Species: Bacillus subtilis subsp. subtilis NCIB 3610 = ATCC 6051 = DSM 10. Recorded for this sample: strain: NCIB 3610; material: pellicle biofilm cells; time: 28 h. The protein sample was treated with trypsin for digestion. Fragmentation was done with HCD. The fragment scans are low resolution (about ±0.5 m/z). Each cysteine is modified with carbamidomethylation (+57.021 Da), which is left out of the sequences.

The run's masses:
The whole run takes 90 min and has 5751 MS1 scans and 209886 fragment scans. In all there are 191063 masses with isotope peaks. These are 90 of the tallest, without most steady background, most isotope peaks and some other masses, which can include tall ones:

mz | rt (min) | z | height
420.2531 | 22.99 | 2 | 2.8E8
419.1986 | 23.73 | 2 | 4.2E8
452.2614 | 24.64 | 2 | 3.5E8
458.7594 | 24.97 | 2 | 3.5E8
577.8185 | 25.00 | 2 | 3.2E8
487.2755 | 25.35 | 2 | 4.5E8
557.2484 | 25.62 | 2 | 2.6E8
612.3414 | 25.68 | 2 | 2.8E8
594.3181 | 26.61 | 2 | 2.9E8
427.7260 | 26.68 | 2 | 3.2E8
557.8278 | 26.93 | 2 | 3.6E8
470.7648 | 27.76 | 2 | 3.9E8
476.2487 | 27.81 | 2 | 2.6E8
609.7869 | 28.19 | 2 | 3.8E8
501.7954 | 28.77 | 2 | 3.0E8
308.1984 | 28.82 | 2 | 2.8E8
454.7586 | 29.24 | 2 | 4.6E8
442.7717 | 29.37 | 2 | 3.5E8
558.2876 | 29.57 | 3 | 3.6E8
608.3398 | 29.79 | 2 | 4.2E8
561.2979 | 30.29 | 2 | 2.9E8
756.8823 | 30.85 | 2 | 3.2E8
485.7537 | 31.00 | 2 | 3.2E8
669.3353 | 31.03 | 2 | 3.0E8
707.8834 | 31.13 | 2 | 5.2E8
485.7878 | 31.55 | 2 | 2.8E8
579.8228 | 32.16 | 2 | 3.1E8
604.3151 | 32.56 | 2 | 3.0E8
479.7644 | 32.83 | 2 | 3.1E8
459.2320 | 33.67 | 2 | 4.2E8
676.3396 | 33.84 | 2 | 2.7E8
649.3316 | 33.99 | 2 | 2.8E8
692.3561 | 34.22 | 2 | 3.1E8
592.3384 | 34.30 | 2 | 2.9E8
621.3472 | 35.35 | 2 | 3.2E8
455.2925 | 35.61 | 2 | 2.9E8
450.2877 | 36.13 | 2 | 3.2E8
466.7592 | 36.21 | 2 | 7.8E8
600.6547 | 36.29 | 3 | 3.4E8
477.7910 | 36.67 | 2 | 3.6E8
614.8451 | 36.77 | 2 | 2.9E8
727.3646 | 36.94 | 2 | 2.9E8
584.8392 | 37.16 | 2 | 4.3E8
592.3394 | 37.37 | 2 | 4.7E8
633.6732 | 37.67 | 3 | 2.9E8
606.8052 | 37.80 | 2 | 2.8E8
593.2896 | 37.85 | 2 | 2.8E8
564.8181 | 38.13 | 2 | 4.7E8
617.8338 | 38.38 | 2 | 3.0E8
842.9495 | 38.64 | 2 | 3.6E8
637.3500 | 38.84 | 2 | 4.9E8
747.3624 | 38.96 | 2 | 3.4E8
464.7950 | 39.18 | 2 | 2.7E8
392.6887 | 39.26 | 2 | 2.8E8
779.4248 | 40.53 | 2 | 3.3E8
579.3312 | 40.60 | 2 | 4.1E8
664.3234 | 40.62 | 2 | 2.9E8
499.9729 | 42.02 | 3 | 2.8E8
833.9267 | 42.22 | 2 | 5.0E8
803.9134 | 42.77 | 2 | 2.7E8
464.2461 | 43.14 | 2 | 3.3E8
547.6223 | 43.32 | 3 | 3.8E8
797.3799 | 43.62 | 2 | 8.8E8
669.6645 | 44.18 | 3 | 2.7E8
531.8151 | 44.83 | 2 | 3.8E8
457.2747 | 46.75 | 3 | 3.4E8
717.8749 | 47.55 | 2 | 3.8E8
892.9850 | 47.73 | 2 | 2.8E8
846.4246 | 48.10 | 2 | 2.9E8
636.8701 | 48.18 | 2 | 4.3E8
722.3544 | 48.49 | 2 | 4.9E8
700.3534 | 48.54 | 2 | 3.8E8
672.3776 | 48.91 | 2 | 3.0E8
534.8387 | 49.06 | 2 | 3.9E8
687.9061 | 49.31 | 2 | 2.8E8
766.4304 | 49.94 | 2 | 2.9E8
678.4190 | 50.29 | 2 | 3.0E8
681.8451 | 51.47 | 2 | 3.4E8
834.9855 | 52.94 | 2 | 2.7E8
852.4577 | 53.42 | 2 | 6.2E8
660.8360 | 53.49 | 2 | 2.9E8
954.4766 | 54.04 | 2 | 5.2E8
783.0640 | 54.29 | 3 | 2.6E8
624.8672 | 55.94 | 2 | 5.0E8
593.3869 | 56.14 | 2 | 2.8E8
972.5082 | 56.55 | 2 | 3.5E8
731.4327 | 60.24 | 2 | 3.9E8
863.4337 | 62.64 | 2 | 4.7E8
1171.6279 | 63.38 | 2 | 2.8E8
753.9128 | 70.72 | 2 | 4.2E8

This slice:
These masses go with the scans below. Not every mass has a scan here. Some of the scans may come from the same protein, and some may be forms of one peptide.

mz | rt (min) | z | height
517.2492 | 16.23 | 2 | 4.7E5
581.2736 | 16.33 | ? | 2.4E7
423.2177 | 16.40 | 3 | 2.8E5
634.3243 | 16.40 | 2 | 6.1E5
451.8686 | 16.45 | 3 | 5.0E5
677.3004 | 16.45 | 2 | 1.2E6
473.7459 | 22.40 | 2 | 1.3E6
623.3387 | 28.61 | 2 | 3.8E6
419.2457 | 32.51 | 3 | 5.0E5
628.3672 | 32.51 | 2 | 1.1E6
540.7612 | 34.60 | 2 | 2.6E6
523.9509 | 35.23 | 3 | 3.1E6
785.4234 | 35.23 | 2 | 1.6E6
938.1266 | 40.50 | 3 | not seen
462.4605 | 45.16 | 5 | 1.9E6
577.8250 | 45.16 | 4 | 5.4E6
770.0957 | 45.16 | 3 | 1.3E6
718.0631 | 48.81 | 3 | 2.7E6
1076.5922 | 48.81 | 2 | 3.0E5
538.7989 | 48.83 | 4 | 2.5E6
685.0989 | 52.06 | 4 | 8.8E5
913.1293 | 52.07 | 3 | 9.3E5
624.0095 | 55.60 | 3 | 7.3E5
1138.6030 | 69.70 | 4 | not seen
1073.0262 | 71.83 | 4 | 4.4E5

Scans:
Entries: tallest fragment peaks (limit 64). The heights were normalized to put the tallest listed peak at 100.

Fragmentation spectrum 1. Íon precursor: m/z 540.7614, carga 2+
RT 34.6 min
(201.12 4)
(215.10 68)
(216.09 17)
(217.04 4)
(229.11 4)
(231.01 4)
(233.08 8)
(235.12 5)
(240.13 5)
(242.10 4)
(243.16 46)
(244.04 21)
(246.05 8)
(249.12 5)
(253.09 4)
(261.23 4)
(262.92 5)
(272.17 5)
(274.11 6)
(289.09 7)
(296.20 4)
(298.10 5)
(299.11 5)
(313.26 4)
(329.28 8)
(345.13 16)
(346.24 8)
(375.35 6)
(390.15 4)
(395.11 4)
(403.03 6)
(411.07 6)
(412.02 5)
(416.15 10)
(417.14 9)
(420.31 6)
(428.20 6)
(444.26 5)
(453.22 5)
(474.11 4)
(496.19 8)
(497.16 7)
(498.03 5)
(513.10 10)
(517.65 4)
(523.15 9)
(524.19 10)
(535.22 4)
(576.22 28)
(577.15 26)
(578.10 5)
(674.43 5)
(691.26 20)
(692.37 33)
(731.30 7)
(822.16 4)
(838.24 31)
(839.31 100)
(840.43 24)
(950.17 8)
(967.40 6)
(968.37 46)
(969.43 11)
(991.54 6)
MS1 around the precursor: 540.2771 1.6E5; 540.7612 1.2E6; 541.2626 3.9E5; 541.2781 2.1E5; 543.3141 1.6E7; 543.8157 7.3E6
Assignment: IEFDCAGIR
Match probability: 99%
From: Formyltetrahydrofolate deformylase (purU, O34990)
Peaks accounted for: 215.10 [a2], 243.16 [b2], 345.13 [y3], 390.15 [b3], 416.15 [y4], 576.22 [y5], 691.26 [y6], 838.24 [y7], 967.40 [y8]

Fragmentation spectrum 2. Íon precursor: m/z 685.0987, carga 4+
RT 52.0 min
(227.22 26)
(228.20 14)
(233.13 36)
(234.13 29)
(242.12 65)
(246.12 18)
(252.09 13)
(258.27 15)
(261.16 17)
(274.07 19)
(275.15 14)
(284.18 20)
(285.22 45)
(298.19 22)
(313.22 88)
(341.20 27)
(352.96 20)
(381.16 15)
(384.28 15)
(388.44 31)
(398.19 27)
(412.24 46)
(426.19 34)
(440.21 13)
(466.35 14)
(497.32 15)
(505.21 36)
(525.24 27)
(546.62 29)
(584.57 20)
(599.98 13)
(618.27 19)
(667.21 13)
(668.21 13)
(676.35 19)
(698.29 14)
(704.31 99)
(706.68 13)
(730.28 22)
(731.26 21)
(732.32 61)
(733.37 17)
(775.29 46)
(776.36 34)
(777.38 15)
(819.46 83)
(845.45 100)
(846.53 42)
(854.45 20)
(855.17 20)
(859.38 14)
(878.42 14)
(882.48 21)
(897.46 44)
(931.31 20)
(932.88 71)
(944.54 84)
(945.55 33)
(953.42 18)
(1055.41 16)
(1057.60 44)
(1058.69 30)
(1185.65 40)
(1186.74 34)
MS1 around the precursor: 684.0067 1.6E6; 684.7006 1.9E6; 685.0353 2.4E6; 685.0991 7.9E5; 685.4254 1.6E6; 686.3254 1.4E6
Assignment: GHPEPEGAVGVAPEIVHLVETEEDVK
Match probability: 90%
From: 4-hydroxy-3-methylbut-2-enyl diphosphate reductase (ispH, P54473)
Peaks accounted for: 246.12 [y2], 274.07 [b3-H2O], 352.96 [b7++], 388.44 [b8++], 466.35 [b10++], 546.62 [y14+++], 599.98 [b13++ or y10++], 676.35 [a7], 704.31 [b7], 775.29 [b8], 854.45 [y15++], 932.88 [y17++]

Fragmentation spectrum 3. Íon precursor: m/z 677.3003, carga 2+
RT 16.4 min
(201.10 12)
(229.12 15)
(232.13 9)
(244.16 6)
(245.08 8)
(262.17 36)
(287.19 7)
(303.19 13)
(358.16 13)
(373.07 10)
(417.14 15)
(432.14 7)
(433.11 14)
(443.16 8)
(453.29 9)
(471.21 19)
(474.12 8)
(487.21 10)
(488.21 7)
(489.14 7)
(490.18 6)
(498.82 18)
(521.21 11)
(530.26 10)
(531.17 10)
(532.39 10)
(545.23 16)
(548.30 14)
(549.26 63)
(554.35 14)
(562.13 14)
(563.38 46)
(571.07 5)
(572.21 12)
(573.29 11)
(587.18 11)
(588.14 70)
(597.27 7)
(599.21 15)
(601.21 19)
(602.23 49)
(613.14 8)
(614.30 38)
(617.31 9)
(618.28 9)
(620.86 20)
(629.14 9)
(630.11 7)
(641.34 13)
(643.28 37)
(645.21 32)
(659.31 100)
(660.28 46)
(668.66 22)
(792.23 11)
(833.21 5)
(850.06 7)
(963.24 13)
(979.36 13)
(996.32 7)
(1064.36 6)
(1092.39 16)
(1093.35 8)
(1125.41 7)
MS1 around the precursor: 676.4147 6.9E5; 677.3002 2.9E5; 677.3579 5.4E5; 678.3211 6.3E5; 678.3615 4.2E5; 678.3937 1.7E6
Assignment: LDEYRDGNEDK
Match probability: 99%
From: Formyltetrahydrofolate deformylase (purU, O34990)
Peaks accounted for: 201.10 [a2], 229.12 [b2], 244.16 [y2-H2O], 245.08 [y2-NH3], 262.17 [y2], 358.16 [b3], 373.07 [y3-H2O], 417.14 [y7++], 487.21 [y4-H2O], 498.82 [y8++], 521.21 [b4], 545.23 [y5-NH3], 562.13 [y5], 563.38 [y9++], 620.86 [y10++], 659.31 [b5-H2O], 660.28 [b5-H2O isotope], 792.23 [b6], 833.21 [y7], 963.24 [b8], 979.36 [y8-NH3], 996.32 [y8], 1064.36 [a9], 1092.39 [b9], 1093.35 [b9 isotope], 1125.41 [y9]

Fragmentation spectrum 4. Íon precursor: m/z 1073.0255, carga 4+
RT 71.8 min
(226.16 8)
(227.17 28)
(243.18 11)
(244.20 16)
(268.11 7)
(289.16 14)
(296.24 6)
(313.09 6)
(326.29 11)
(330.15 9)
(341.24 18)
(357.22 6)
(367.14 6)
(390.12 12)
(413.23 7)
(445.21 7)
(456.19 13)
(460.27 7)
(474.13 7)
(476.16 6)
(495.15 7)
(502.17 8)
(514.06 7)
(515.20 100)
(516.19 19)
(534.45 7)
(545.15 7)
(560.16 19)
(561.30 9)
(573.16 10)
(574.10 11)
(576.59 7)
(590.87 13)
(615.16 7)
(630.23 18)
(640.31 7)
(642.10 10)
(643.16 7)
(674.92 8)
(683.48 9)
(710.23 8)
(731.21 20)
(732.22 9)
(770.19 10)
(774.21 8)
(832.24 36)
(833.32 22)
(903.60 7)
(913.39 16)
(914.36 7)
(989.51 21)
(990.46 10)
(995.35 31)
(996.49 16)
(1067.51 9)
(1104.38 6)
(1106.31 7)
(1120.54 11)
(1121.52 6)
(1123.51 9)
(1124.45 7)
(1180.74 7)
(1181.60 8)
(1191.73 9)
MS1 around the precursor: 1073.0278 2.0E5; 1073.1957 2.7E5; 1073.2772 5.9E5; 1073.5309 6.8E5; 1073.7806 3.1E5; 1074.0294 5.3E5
Assignment: LLVSCPDQPGIVSAVSAFLFEHGANIIESNQYTTDPEGGR
Match probability: 90%
From: Formyltetrahydrofolate deformylase (purU, O34990)
Peaks accounted for: 227.17 [b2], 289.16 [y3], 326.29 [b3], 413.23 [b4], 515.20 [y5], 516.19 [y5 isotope], 573.16 [b5], 590.87 [b11++], 630.23 [y6], 731.21 [y7], 732.22 [y7 isotope], 832.24 [y8], 833.32 [y8 isotope], 913.39 [b8], 914.36 [b8 isotope], 995.35 [y9], 996.49 [y9 isotope], 1067.51 [b10], 1123.51 [y10], 1124.45 [y10 isotope]

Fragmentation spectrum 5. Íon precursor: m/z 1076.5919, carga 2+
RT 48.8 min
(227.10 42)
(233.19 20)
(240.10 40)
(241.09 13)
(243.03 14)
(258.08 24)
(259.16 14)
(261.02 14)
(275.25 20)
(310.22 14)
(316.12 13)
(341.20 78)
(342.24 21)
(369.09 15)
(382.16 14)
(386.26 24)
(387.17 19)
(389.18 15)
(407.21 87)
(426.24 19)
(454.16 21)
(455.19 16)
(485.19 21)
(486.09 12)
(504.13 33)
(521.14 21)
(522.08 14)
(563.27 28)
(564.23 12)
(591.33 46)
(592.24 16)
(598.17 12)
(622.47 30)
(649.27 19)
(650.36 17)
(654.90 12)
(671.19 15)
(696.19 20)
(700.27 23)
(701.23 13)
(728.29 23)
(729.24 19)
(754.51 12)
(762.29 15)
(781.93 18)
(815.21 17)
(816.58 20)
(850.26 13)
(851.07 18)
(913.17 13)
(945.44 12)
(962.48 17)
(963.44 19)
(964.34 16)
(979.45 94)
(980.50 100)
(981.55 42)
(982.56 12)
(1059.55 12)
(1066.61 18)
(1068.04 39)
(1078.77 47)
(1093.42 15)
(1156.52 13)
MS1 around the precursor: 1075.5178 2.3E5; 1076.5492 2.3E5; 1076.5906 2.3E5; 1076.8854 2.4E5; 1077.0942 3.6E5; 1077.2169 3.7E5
Assignment: IINIHHSFLPAFIGANPYK
Match probability: 98%
From: Formyltetrahydrofolate deformylase (purU, O34990)
Peaks accounted for: 227.10 [b2], 310.22 [y2], 341.20 [b3], 389.18 [y3-H2O], 407.21 [y3], 426.24 [a4], 454.16 [b4], 521.14 [y4], 563.27 [a5], 591.33 [b5], 592.24 [y5], 622.47 [b11++], 649.27 [y6], 728.29 [b6], 762.29 [y7], 945.44 [b8-NH3], 962.48 [b8], 963.44 [y9-NH3 or y17++], 980.50 [y9], 981.55 [y9 isotope]

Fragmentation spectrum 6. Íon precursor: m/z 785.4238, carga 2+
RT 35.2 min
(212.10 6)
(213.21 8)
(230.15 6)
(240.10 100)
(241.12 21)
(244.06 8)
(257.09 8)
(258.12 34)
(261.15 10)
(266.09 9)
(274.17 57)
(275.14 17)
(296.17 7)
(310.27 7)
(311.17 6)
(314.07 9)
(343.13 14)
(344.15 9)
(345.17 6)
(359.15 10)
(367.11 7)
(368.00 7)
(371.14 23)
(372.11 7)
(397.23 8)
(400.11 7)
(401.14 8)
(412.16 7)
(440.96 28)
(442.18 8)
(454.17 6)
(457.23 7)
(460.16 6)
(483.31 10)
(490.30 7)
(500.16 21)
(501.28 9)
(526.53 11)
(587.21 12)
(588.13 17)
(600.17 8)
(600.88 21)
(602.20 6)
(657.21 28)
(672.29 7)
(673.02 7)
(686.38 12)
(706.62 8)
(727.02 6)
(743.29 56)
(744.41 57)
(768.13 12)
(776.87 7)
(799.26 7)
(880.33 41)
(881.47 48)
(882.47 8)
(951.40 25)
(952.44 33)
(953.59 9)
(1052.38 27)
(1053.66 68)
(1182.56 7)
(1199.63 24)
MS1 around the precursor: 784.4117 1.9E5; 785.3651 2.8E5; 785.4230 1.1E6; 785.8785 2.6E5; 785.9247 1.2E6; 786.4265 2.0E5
Assignment: GTVIFTAHGVSPEVR
Match probability: 99%
From: 4-hydroxy-3-methylbut-2-enyl diphosphate reductase (ispH, P54473)
Peaks accounted for: 230.15 [a3], 240.10 [b3-H2O], 257.09 [y2-NH3], 258.12 [b3], 274.17 [y2], 343.13 [a4], 371.14 [b4], 440.96 [y8++], 490.30 [a5], 500.16 [y4 or b5-H2O], 587.21 [y5], 600.17 [y11++], 602.20 [b6-NH3], 657.21 [y12++], 672.29 [b7-H2O], 686.38 [y6], 706.62 [y13++], 743.29 [y7], 799.26 [a8], 880.33 [y8], 951.40 [y9], 1052.38 [y10], 1182.56 [y11-NH3], 1199.63 [y11]

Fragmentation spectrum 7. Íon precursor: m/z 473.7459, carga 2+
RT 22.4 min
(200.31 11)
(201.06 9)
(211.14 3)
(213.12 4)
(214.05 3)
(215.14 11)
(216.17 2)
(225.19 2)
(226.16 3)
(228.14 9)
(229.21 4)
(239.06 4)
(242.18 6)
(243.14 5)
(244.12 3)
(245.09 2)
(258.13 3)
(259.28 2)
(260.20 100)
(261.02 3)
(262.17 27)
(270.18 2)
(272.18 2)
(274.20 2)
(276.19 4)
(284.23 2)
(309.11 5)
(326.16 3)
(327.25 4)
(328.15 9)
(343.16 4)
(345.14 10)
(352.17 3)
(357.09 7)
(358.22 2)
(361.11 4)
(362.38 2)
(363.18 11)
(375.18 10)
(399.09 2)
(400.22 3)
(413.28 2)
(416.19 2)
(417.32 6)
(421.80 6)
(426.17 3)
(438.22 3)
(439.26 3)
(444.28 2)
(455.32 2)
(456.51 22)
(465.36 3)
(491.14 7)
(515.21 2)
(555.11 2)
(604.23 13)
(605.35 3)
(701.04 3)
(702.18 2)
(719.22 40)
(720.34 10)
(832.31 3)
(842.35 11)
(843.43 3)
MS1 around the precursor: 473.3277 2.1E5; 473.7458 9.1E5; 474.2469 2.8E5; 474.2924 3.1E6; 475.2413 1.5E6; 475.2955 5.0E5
Assignment: NLDIQSEK
Match probability: 99%
From: 4-hydroxy-3-methylbut-2-enyl diphosphate reductase (ispH, P54473)
Peaks accounted for: 200.31 [a2], 211.14 [b2-NH3], 228.14 [b2], 258.13 [y2-H2O], 276.19 [y2], 326.16 [b3-NH3], 343.16 [b3], 345.14 [y3-H2O], 363.18 [y3], 438.22 [b4-H2O], 439.26 [b4-NH3], 491.14 [y4], 604.23 [y5], 605.35 [y5 isotope], 719.22 [y6], 720.34 [y6 isotope]

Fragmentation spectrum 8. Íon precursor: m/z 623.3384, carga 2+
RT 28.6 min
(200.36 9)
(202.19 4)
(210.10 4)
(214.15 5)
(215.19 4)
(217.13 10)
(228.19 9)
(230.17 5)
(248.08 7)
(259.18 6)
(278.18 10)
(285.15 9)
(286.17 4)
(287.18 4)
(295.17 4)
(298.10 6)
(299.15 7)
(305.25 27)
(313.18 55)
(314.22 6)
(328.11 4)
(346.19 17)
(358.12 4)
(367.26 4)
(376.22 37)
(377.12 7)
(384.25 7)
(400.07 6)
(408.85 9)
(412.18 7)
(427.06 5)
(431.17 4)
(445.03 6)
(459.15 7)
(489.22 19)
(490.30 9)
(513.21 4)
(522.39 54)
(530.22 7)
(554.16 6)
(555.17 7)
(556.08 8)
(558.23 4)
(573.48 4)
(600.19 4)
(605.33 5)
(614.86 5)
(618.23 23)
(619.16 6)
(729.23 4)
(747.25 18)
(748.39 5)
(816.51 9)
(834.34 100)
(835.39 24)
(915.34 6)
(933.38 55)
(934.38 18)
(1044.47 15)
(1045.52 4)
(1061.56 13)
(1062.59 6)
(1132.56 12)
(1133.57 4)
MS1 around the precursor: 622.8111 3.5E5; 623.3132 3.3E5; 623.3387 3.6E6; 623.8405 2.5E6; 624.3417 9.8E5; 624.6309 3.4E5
Assignment: LAQVSEEIAGTK
Match probability: 99%
From: 4-hydroxy-3-methylbut-2-enyl diphosphate reductase (ispH, P54473)
Peaks accounted for: 230.17 [y2-H2O], 248.08 [y2], 285.15 [a3], 287.18 [y3-H2O], 295.17 [b3-H2O], 305.25 [y3], 313.18 [b3], 358.12 [y4-H2O], 376.22 [y4], 377.12 [y4 isotope], 384.25 [a4], 408.85 [y8-H2O++], 412.18 [b4], 489.22 [y5], 522.39 [y10-H2O++], 618.23 [y6], 619.16 [y6 isotope], 747.25 [y7], 748.39 [y7 isotope], 834.34 [y8], 835.39 [y8 isotope], 915.34 [y9-H2O], 933.38 [y9], 934.38 [y9 isotope], 1044.47 [y10-NH3], 1045.52 [y10-NH3 isotope], 1061.56 [y10], 1062.59 [y10 isotope], 1132.56 [y11], 1133.57 [y11 isotope]

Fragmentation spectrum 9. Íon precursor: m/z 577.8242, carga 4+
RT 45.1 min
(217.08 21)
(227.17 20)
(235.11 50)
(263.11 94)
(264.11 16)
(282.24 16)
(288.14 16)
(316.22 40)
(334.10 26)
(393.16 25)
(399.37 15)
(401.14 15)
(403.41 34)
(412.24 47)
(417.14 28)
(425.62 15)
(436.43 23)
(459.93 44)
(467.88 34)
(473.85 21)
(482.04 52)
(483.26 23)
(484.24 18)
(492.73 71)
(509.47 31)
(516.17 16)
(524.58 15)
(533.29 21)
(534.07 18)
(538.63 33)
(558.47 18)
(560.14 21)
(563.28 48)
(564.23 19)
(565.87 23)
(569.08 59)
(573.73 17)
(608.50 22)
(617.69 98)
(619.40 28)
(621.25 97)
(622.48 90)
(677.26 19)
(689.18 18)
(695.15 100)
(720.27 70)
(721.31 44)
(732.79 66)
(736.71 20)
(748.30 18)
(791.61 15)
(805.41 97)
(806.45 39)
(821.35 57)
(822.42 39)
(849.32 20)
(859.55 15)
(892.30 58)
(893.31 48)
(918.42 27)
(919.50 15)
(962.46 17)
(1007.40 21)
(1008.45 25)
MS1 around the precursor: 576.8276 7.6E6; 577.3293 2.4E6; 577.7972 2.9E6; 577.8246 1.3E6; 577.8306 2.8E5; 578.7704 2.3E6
Compared with scan 5, this peptide measures about 156.10 Da heavier. Recurring here: that scan's b2 and b8. Moved by the same mass: scan 5's y3 to 563.28 (y4 here), y4 to 677.26 (y5 here), y5 to 748.30 (y6 here), y6 to 805.41 (y7 here), y7 to 918.42 (y8 here).
Assignment: IINIHHSFLPAFIGANPYKR
Match probability: 99%
From: Formyltetrahydrofolate deformylase (purU, O34990)
Peaks accounted for: 227.17 [b2], 282.24 [y4++], 403.41 [y7++], 412.24 [y11+++], 459.93 [y8++], 482.04 [b8++], 533.29 [y9++], 563.28 [y4], 564.23 [y4 isotope], 569.08 [y10++], 617.69 [y11++], 677.26 [y5], 732.79 [y19+++], 748.30 [y6], 805.41 [y7], 806.45 [y7 isotope], 859.55 [y15++], 918.42 [y8], 919.50 [y8 isotope], 962.46 [b8]

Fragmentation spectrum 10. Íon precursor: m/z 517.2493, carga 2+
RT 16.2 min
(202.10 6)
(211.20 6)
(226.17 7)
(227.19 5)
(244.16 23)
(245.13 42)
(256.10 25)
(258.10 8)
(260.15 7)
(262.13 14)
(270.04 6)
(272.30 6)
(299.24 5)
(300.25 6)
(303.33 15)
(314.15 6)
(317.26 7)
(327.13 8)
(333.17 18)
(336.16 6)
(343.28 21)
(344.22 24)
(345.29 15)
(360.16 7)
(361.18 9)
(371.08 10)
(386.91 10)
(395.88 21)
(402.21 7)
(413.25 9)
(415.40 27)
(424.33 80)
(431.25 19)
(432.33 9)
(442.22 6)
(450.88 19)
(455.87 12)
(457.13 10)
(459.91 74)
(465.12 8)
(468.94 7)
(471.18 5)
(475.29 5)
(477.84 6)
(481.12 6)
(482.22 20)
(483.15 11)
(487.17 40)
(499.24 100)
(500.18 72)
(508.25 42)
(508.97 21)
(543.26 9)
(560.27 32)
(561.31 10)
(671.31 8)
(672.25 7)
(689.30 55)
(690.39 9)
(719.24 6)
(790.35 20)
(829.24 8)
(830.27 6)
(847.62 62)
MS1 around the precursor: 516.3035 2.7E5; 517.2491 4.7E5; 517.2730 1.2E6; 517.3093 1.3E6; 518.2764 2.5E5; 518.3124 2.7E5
Assignment: EQSKNNADK
Match probability: 55%
From: Uncharacterized protein YqxH (yqxH, P24811), if the peptide is right
Peaks accounted for: 244.16 [y2-H2O], 258.10 [b2], 262.13 [y2], 317.26 [a3], 327.13 [b3-H2O], 333.17 [y3], 386.91 [b7++], 508.25 [parent-H2O++], 543.26 [y5-H2O], 671.31 [y6-H2O], 689.30 [y6], 690.39 [y6 isotope]

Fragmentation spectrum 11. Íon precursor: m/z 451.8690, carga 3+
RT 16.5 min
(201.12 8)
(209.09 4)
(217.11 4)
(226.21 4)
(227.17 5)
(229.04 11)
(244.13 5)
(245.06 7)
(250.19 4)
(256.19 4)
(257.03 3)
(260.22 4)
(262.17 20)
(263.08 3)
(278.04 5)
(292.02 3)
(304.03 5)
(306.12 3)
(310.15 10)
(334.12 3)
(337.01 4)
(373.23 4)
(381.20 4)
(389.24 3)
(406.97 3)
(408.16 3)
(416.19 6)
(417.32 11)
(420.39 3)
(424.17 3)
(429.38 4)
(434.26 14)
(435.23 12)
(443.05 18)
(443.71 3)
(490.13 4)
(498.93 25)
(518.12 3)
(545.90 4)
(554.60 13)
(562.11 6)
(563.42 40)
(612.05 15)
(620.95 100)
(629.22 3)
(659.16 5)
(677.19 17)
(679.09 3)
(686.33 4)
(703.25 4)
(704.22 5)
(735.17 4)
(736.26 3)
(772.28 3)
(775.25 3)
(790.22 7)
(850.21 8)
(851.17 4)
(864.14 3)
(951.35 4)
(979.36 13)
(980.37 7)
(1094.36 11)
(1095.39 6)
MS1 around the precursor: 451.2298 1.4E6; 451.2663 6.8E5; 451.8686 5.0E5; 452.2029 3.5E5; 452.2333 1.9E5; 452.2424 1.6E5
Same neutral mass as scan 3, in a different charge state and at about the same time. Shared peaks include scan 3's b2, y2, y5, y7++, y8++, y9++ and y10++.
Assignment: LDEYRDGNEDK
Match probability: 99%
From: Formyltetrahydrofolate deformylase (purU, O34990)
Peaks accounted for: 201.12 [a2], 229.04 [b2], 245.06 [y2-NH3], 262.17 [y2], 417.32 [y7++], 498.93 [y8++], 554.60 [y9-H2O++ or y9-NH3++], 562.11 [y5], 563.42 [y9++], 612.05 [y10-H2O++ or y10-NH3++], 620.95 [y10++], 677.19 [y6 or b5], 979.36 [y8-NH3], 980.37 [y8-NH3 isotope]

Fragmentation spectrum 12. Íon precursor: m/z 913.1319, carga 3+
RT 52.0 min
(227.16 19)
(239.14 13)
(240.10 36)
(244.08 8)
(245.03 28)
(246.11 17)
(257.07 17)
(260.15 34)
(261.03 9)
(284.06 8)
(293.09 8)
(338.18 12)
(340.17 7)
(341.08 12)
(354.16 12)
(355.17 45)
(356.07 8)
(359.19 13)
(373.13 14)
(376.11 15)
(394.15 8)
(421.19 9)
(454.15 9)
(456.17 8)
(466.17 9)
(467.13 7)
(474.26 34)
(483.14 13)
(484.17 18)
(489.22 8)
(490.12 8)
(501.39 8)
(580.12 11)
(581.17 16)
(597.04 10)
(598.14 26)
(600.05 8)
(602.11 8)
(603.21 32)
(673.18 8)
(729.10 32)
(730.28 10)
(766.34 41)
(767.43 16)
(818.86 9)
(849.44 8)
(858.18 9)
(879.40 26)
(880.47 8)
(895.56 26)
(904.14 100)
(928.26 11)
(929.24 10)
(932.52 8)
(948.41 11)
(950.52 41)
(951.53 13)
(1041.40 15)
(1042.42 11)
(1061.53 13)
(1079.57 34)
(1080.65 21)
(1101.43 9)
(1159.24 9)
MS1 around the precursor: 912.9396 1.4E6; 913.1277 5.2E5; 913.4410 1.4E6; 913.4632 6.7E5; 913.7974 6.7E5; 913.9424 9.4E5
Assignment: GHPEPEGAVGVAPEIVHLVETEEDVK
Match probability: 90%
From: 4-hydroxy-3-methylbut-2-enyl diphosphate reductase (ispH, P54473)
Peaks accounted for: 421.19 [b4], 466.17 [b10++], 490.12 [y4], 600.05 [b13++ or y10++], 603.21 [y16+++], 818.86 [y14++], 849.44 [y7], 904.14 [y16++], 932.52 [y17++], 948.41 [y8], 1061.53 [y9], 1101.43 [b12], 1159.24 [y22++]

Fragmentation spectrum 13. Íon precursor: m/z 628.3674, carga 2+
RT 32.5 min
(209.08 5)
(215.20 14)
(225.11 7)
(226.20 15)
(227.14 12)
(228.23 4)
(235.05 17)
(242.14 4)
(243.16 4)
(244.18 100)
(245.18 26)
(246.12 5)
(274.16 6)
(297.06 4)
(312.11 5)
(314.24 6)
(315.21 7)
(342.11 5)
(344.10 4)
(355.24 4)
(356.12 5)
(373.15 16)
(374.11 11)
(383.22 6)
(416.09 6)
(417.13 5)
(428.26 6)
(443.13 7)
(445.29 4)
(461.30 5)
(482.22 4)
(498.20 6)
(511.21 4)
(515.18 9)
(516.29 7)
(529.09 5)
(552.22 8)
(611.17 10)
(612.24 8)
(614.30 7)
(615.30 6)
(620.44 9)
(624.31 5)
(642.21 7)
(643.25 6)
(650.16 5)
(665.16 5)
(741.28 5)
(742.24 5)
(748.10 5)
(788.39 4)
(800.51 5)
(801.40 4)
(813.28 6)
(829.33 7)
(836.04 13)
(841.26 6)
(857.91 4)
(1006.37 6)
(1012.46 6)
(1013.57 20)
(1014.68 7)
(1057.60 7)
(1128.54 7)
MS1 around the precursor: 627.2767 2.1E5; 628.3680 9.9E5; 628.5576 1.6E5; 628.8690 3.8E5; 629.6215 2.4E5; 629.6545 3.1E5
Assignment: KADLTIVVGDPK
Match probability: 99%
From: 4-hydroxy-3-methylbut-2-enyl diphosphate reductase (ispH, P54473)
Peaks accounted for: 226.20 [y2-H2O], 244.18 [y2], 297.06 [b3-H2O], 315.21 [b3], 342.11 [y3-NH3], 416.09 [y4], 428.26 [b4], 511.21 [b5-H2O], 515.18 [y5], 624.31 [b6-H2O], 642.21 [b6], 741.28 [b7], 1012.46 [b10]

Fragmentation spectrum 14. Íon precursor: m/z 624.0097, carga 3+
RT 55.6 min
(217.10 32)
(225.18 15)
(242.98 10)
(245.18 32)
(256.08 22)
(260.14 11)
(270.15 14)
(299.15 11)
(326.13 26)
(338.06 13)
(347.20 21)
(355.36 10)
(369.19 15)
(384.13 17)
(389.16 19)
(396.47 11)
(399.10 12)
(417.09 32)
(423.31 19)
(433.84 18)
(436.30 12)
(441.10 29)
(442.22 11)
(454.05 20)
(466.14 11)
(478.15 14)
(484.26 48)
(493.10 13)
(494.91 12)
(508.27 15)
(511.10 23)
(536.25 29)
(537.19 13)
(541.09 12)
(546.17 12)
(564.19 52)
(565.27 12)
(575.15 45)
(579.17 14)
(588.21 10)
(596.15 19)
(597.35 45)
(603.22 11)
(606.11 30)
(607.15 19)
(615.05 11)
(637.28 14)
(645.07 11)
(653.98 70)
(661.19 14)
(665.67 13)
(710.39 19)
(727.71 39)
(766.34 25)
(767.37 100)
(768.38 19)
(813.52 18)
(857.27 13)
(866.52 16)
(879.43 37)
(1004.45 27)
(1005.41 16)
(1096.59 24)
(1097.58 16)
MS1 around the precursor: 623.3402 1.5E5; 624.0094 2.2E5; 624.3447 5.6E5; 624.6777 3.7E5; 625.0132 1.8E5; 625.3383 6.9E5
Assignment: FPTAFPIDDVGLIHSIK
Match probability: 99%
From: DNA-3-methyladenine glycosylase (alkA, P37878)
Peaks accounted for: 217.10 [a2], 245.18 [b2], 260.14 [y2], 299.15 [y5++], 347.20 [y3], 389.16 [a4], 417.09 [b4], 433.84 [y8++], 436.30 [b8-H2O++ or y12+++], 484.26 [y4], 536.25 [a5], 564.19 [b5], 565.27 [b5 isotope], 575.15 [y16+++], 597.35 [y5], 637.28 [b12++], 653.98 [y12++], 710.39 [y6], 727.71 [y13++], 767.37 [y7], 768.38 [y7 isotope], 813.52 [y15++], 866.52 [y8], 1004.45 [b9], 1005.41 [b9 isotope], 1096.59 [y10], 1097.58 [y10 isotope]

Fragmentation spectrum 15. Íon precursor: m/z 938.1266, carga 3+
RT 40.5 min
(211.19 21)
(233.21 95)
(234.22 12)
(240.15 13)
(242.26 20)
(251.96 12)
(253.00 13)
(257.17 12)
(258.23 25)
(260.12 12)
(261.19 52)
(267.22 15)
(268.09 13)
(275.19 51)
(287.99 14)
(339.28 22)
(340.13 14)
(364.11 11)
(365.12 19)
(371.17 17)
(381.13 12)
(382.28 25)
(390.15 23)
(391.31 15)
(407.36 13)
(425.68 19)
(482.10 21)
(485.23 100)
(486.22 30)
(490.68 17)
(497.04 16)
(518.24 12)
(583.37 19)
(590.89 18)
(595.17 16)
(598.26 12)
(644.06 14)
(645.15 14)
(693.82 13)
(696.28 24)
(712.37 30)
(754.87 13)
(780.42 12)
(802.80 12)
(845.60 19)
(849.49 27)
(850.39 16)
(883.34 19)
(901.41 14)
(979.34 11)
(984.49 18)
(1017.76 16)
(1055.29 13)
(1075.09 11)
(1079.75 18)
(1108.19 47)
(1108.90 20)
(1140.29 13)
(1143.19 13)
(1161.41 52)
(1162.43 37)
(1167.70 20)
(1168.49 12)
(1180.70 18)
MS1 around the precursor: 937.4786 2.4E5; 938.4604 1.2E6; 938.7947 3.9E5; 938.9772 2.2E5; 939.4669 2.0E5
Assignment: FLEQFDHEDPSTWTTEHNIPLKK
Match probability: 99%
From: 4-hydroxy-3-methylbut-2-enyl diphosphate reductase (ispH, P54473)
Peaks accounted for: 233.21 [a2], 257.17 [y2-H2O], 261.19 [b2], 275.19 [y2], 371.17 [y3-NH3], 390.15 [b3], 485.23 [y4], 486.22 [y4 isotope], 518.24 [b4], 590.89 [y10++], 598.26 [y5], 712.37 [y6], 780.42 [b6], 849.49 [y7], 850.39 [y7 isotope], 1108.19 [b18++], 1161.41 [b9], 1162.43 [b9 isotope], 1180.70 [y10]

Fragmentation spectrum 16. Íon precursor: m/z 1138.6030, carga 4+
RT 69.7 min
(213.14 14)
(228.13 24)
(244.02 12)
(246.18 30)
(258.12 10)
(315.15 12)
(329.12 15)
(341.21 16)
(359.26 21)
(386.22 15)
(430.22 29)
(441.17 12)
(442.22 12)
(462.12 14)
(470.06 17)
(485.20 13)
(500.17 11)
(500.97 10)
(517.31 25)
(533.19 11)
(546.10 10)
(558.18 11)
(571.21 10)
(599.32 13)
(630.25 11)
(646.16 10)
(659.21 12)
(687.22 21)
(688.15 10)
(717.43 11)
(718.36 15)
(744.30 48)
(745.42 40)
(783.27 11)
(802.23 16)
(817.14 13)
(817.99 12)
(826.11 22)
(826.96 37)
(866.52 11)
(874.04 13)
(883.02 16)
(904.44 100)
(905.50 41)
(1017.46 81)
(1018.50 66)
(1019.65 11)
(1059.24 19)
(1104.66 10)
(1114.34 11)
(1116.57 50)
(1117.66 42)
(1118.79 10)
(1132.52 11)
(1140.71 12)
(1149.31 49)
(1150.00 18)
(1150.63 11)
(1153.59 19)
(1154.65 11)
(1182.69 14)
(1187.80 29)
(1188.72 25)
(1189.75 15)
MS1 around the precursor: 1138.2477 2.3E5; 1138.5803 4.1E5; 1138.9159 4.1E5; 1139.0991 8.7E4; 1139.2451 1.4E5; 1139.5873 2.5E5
Assignment: unidentified

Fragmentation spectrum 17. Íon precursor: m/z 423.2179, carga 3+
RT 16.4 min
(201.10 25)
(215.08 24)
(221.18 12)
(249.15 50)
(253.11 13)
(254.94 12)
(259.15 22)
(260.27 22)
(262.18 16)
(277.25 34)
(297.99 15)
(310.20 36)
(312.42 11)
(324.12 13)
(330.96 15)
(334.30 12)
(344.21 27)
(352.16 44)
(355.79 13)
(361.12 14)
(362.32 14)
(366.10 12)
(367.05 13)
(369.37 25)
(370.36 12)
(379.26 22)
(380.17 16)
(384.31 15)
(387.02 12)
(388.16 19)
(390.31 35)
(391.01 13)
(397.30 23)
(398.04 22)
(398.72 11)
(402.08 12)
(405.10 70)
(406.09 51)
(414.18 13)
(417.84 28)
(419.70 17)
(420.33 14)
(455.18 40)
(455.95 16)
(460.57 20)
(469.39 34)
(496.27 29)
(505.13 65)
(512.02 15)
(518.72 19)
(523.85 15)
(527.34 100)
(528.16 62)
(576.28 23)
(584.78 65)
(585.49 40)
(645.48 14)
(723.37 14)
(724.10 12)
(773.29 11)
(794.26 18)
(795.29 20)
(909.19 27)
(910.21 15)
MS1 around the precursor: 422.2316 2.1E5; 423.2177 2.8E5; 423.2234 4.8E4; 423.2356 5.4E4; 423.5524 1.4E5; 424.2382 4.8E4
Assignment: VDHRDNAEALK
Match probability: 99%
From: Formyltetrahydrofolate deformylase (purU, O34990)
Peaks accounted for: 215.08 [b2], 260.27 [y2], 312.42 [b5++], 324.12 [a3], 352.16 [b3], 369.37 [b6++], 390.31 [y10+++], 405.10 [b7++], 469.39 [b8++], 505.13 [b9++], 527.34 [y9++], 584.78 [y10++], 645.48 [y6]

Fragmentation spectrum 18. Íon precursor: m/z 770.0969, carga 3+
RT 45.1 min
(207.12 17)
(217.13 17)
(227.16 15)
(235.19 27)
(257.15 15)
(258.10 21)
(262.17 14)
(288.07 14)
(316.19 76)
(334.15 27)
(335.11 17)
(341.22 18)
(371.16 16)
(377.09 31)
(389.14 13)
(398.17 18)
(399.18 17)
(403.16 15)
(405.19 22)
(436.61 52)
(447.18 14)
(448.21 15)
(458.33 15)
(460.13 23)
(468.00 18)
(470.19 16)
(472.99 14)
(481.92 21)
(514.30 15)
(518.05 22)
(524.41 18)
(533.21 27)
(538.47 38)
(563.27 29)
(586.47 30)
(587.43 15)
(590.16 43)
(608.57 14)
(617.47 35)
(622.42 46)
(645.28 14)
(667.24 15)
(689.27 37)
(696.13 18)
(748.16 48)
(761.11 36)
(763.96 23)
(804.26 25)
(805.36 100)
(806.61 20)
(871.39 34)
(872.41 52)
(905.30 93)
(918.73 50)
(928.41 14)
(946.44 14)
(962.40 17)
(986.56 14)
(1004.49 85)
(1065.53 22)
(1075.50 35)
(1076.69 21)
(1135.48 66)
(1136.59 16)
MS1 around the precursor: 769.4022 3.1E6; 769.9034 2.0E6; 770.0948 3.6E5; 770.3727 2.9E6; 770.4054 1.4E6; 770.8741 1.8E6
The same neutral mass as scan 9, at another charge and at about the same time. Shared peaks include scan 9's b2, b8, b8++, y4, y7, y7++, y9++ and y11++.
Assignment: IINIHHSFLPAFIGANPYKR
Match probability: 99%
From: Formyltetrahydrofolate deformylase (purU, O34990)
Peaks accounted for: 227.16 [b2], 341.22 [b3], 403.16 [y7++], 448.21 [y3-H2O], 481.92 [b8++], 533.21 [y9++], 538.47 [b9++], 563.27 [y4], 617.47 [y11++], 622.42 [b11++], 696.13 [b12++], 805.36 [y7], 928.41 [y16++], 962.40 [b8], 1065.53 [y9], 1075.50 [b9], 1076.69 [b9 isotope]

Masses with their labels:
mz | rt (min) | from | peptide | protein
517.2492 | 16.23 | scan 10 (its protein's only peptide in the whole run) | EQSKNNADK (uncertain) | yqxH, if the peptide is right (rests on one peptide)
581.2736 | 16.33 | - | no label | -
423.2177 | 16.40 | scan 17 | VDHRDNAEALK | purU
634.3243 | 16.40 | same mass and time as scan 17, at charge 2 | VDHRDNAEALK | purU
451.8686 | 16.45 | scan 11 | LDEYRDGNEDK | purU
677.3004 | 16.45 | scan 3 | LDEYRDGNEDK | purU
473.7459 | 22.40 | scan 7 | NLDIQSEK | ispH
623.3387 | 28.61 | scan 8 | LAQVSEEIAGTK | ispH
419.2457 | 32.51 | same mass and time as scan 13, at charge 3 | KADLTIVVGDPK | ispH
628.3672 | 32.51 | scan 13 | KADLTIVVGDPK | ispH
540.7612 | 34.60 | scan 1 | IEFDCAGIR | purU
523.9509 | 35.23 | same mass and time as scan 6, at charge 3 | GTVIFTAHGVSPEVR | ispH
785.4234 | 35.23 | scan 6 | GTVIFTAHGVSPEVR | ispH
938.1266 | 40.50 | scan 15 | FLEQFDHEDPSTWTTEHNIPLKK | ispH
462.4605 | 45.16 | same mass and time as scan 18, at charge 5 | IINIHHSFLPAFIGANPYKR | purU
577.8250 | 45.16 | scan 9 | IINIHHSFLPAFIGANPYKR | purU
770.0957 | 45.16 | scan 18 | IINIHHSFLPAFIGANPYKR | purU
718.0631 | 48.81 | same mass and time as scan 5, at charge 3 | IINIHHSFLPAFIGANPYK | purU
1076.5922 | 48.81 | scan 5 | IINIHHSFLPAFIGANPYK | purU
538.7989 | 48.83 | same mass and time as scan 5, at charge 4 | IINIHHSFLPAFIGANPYK | purU
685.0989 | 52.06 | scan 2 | GHPEPEGAVGVAPEIVHLVETEEDVK | ispH
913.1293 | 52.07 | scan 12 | GHPEPEGAVGVAPEIVHLVETEEDVK | ispH
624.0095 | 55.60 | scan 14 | FPTAFPIDDVGLIHSIK | alkA
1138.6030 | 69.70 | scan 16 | no label | -
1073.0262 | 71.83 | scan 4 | LLVSCPDQPGIVSAVSAFLFEHGANIIESNQYTTDPEGGR | purU

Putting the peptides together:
- Scans 1, 3, 4, 5, 9, 11, 17 and 18: 6 peptides of Formyltetrahydrofolate deformylase (purU, O34990). These scans cover residues 9-19, 22-61, 66-74, 204-223 and 256-266 of its 300 residues.
- Scans 2, 6, 7, 8, 12, 13 and 15: 6 peptides of 4-hydroxy-3-methylbut-2-enyl diphosphate reductase (ispH, P54473). These scans cover residues 74-88, 130-163, 214-225, 232-243 and 283-305 of its 314 residues.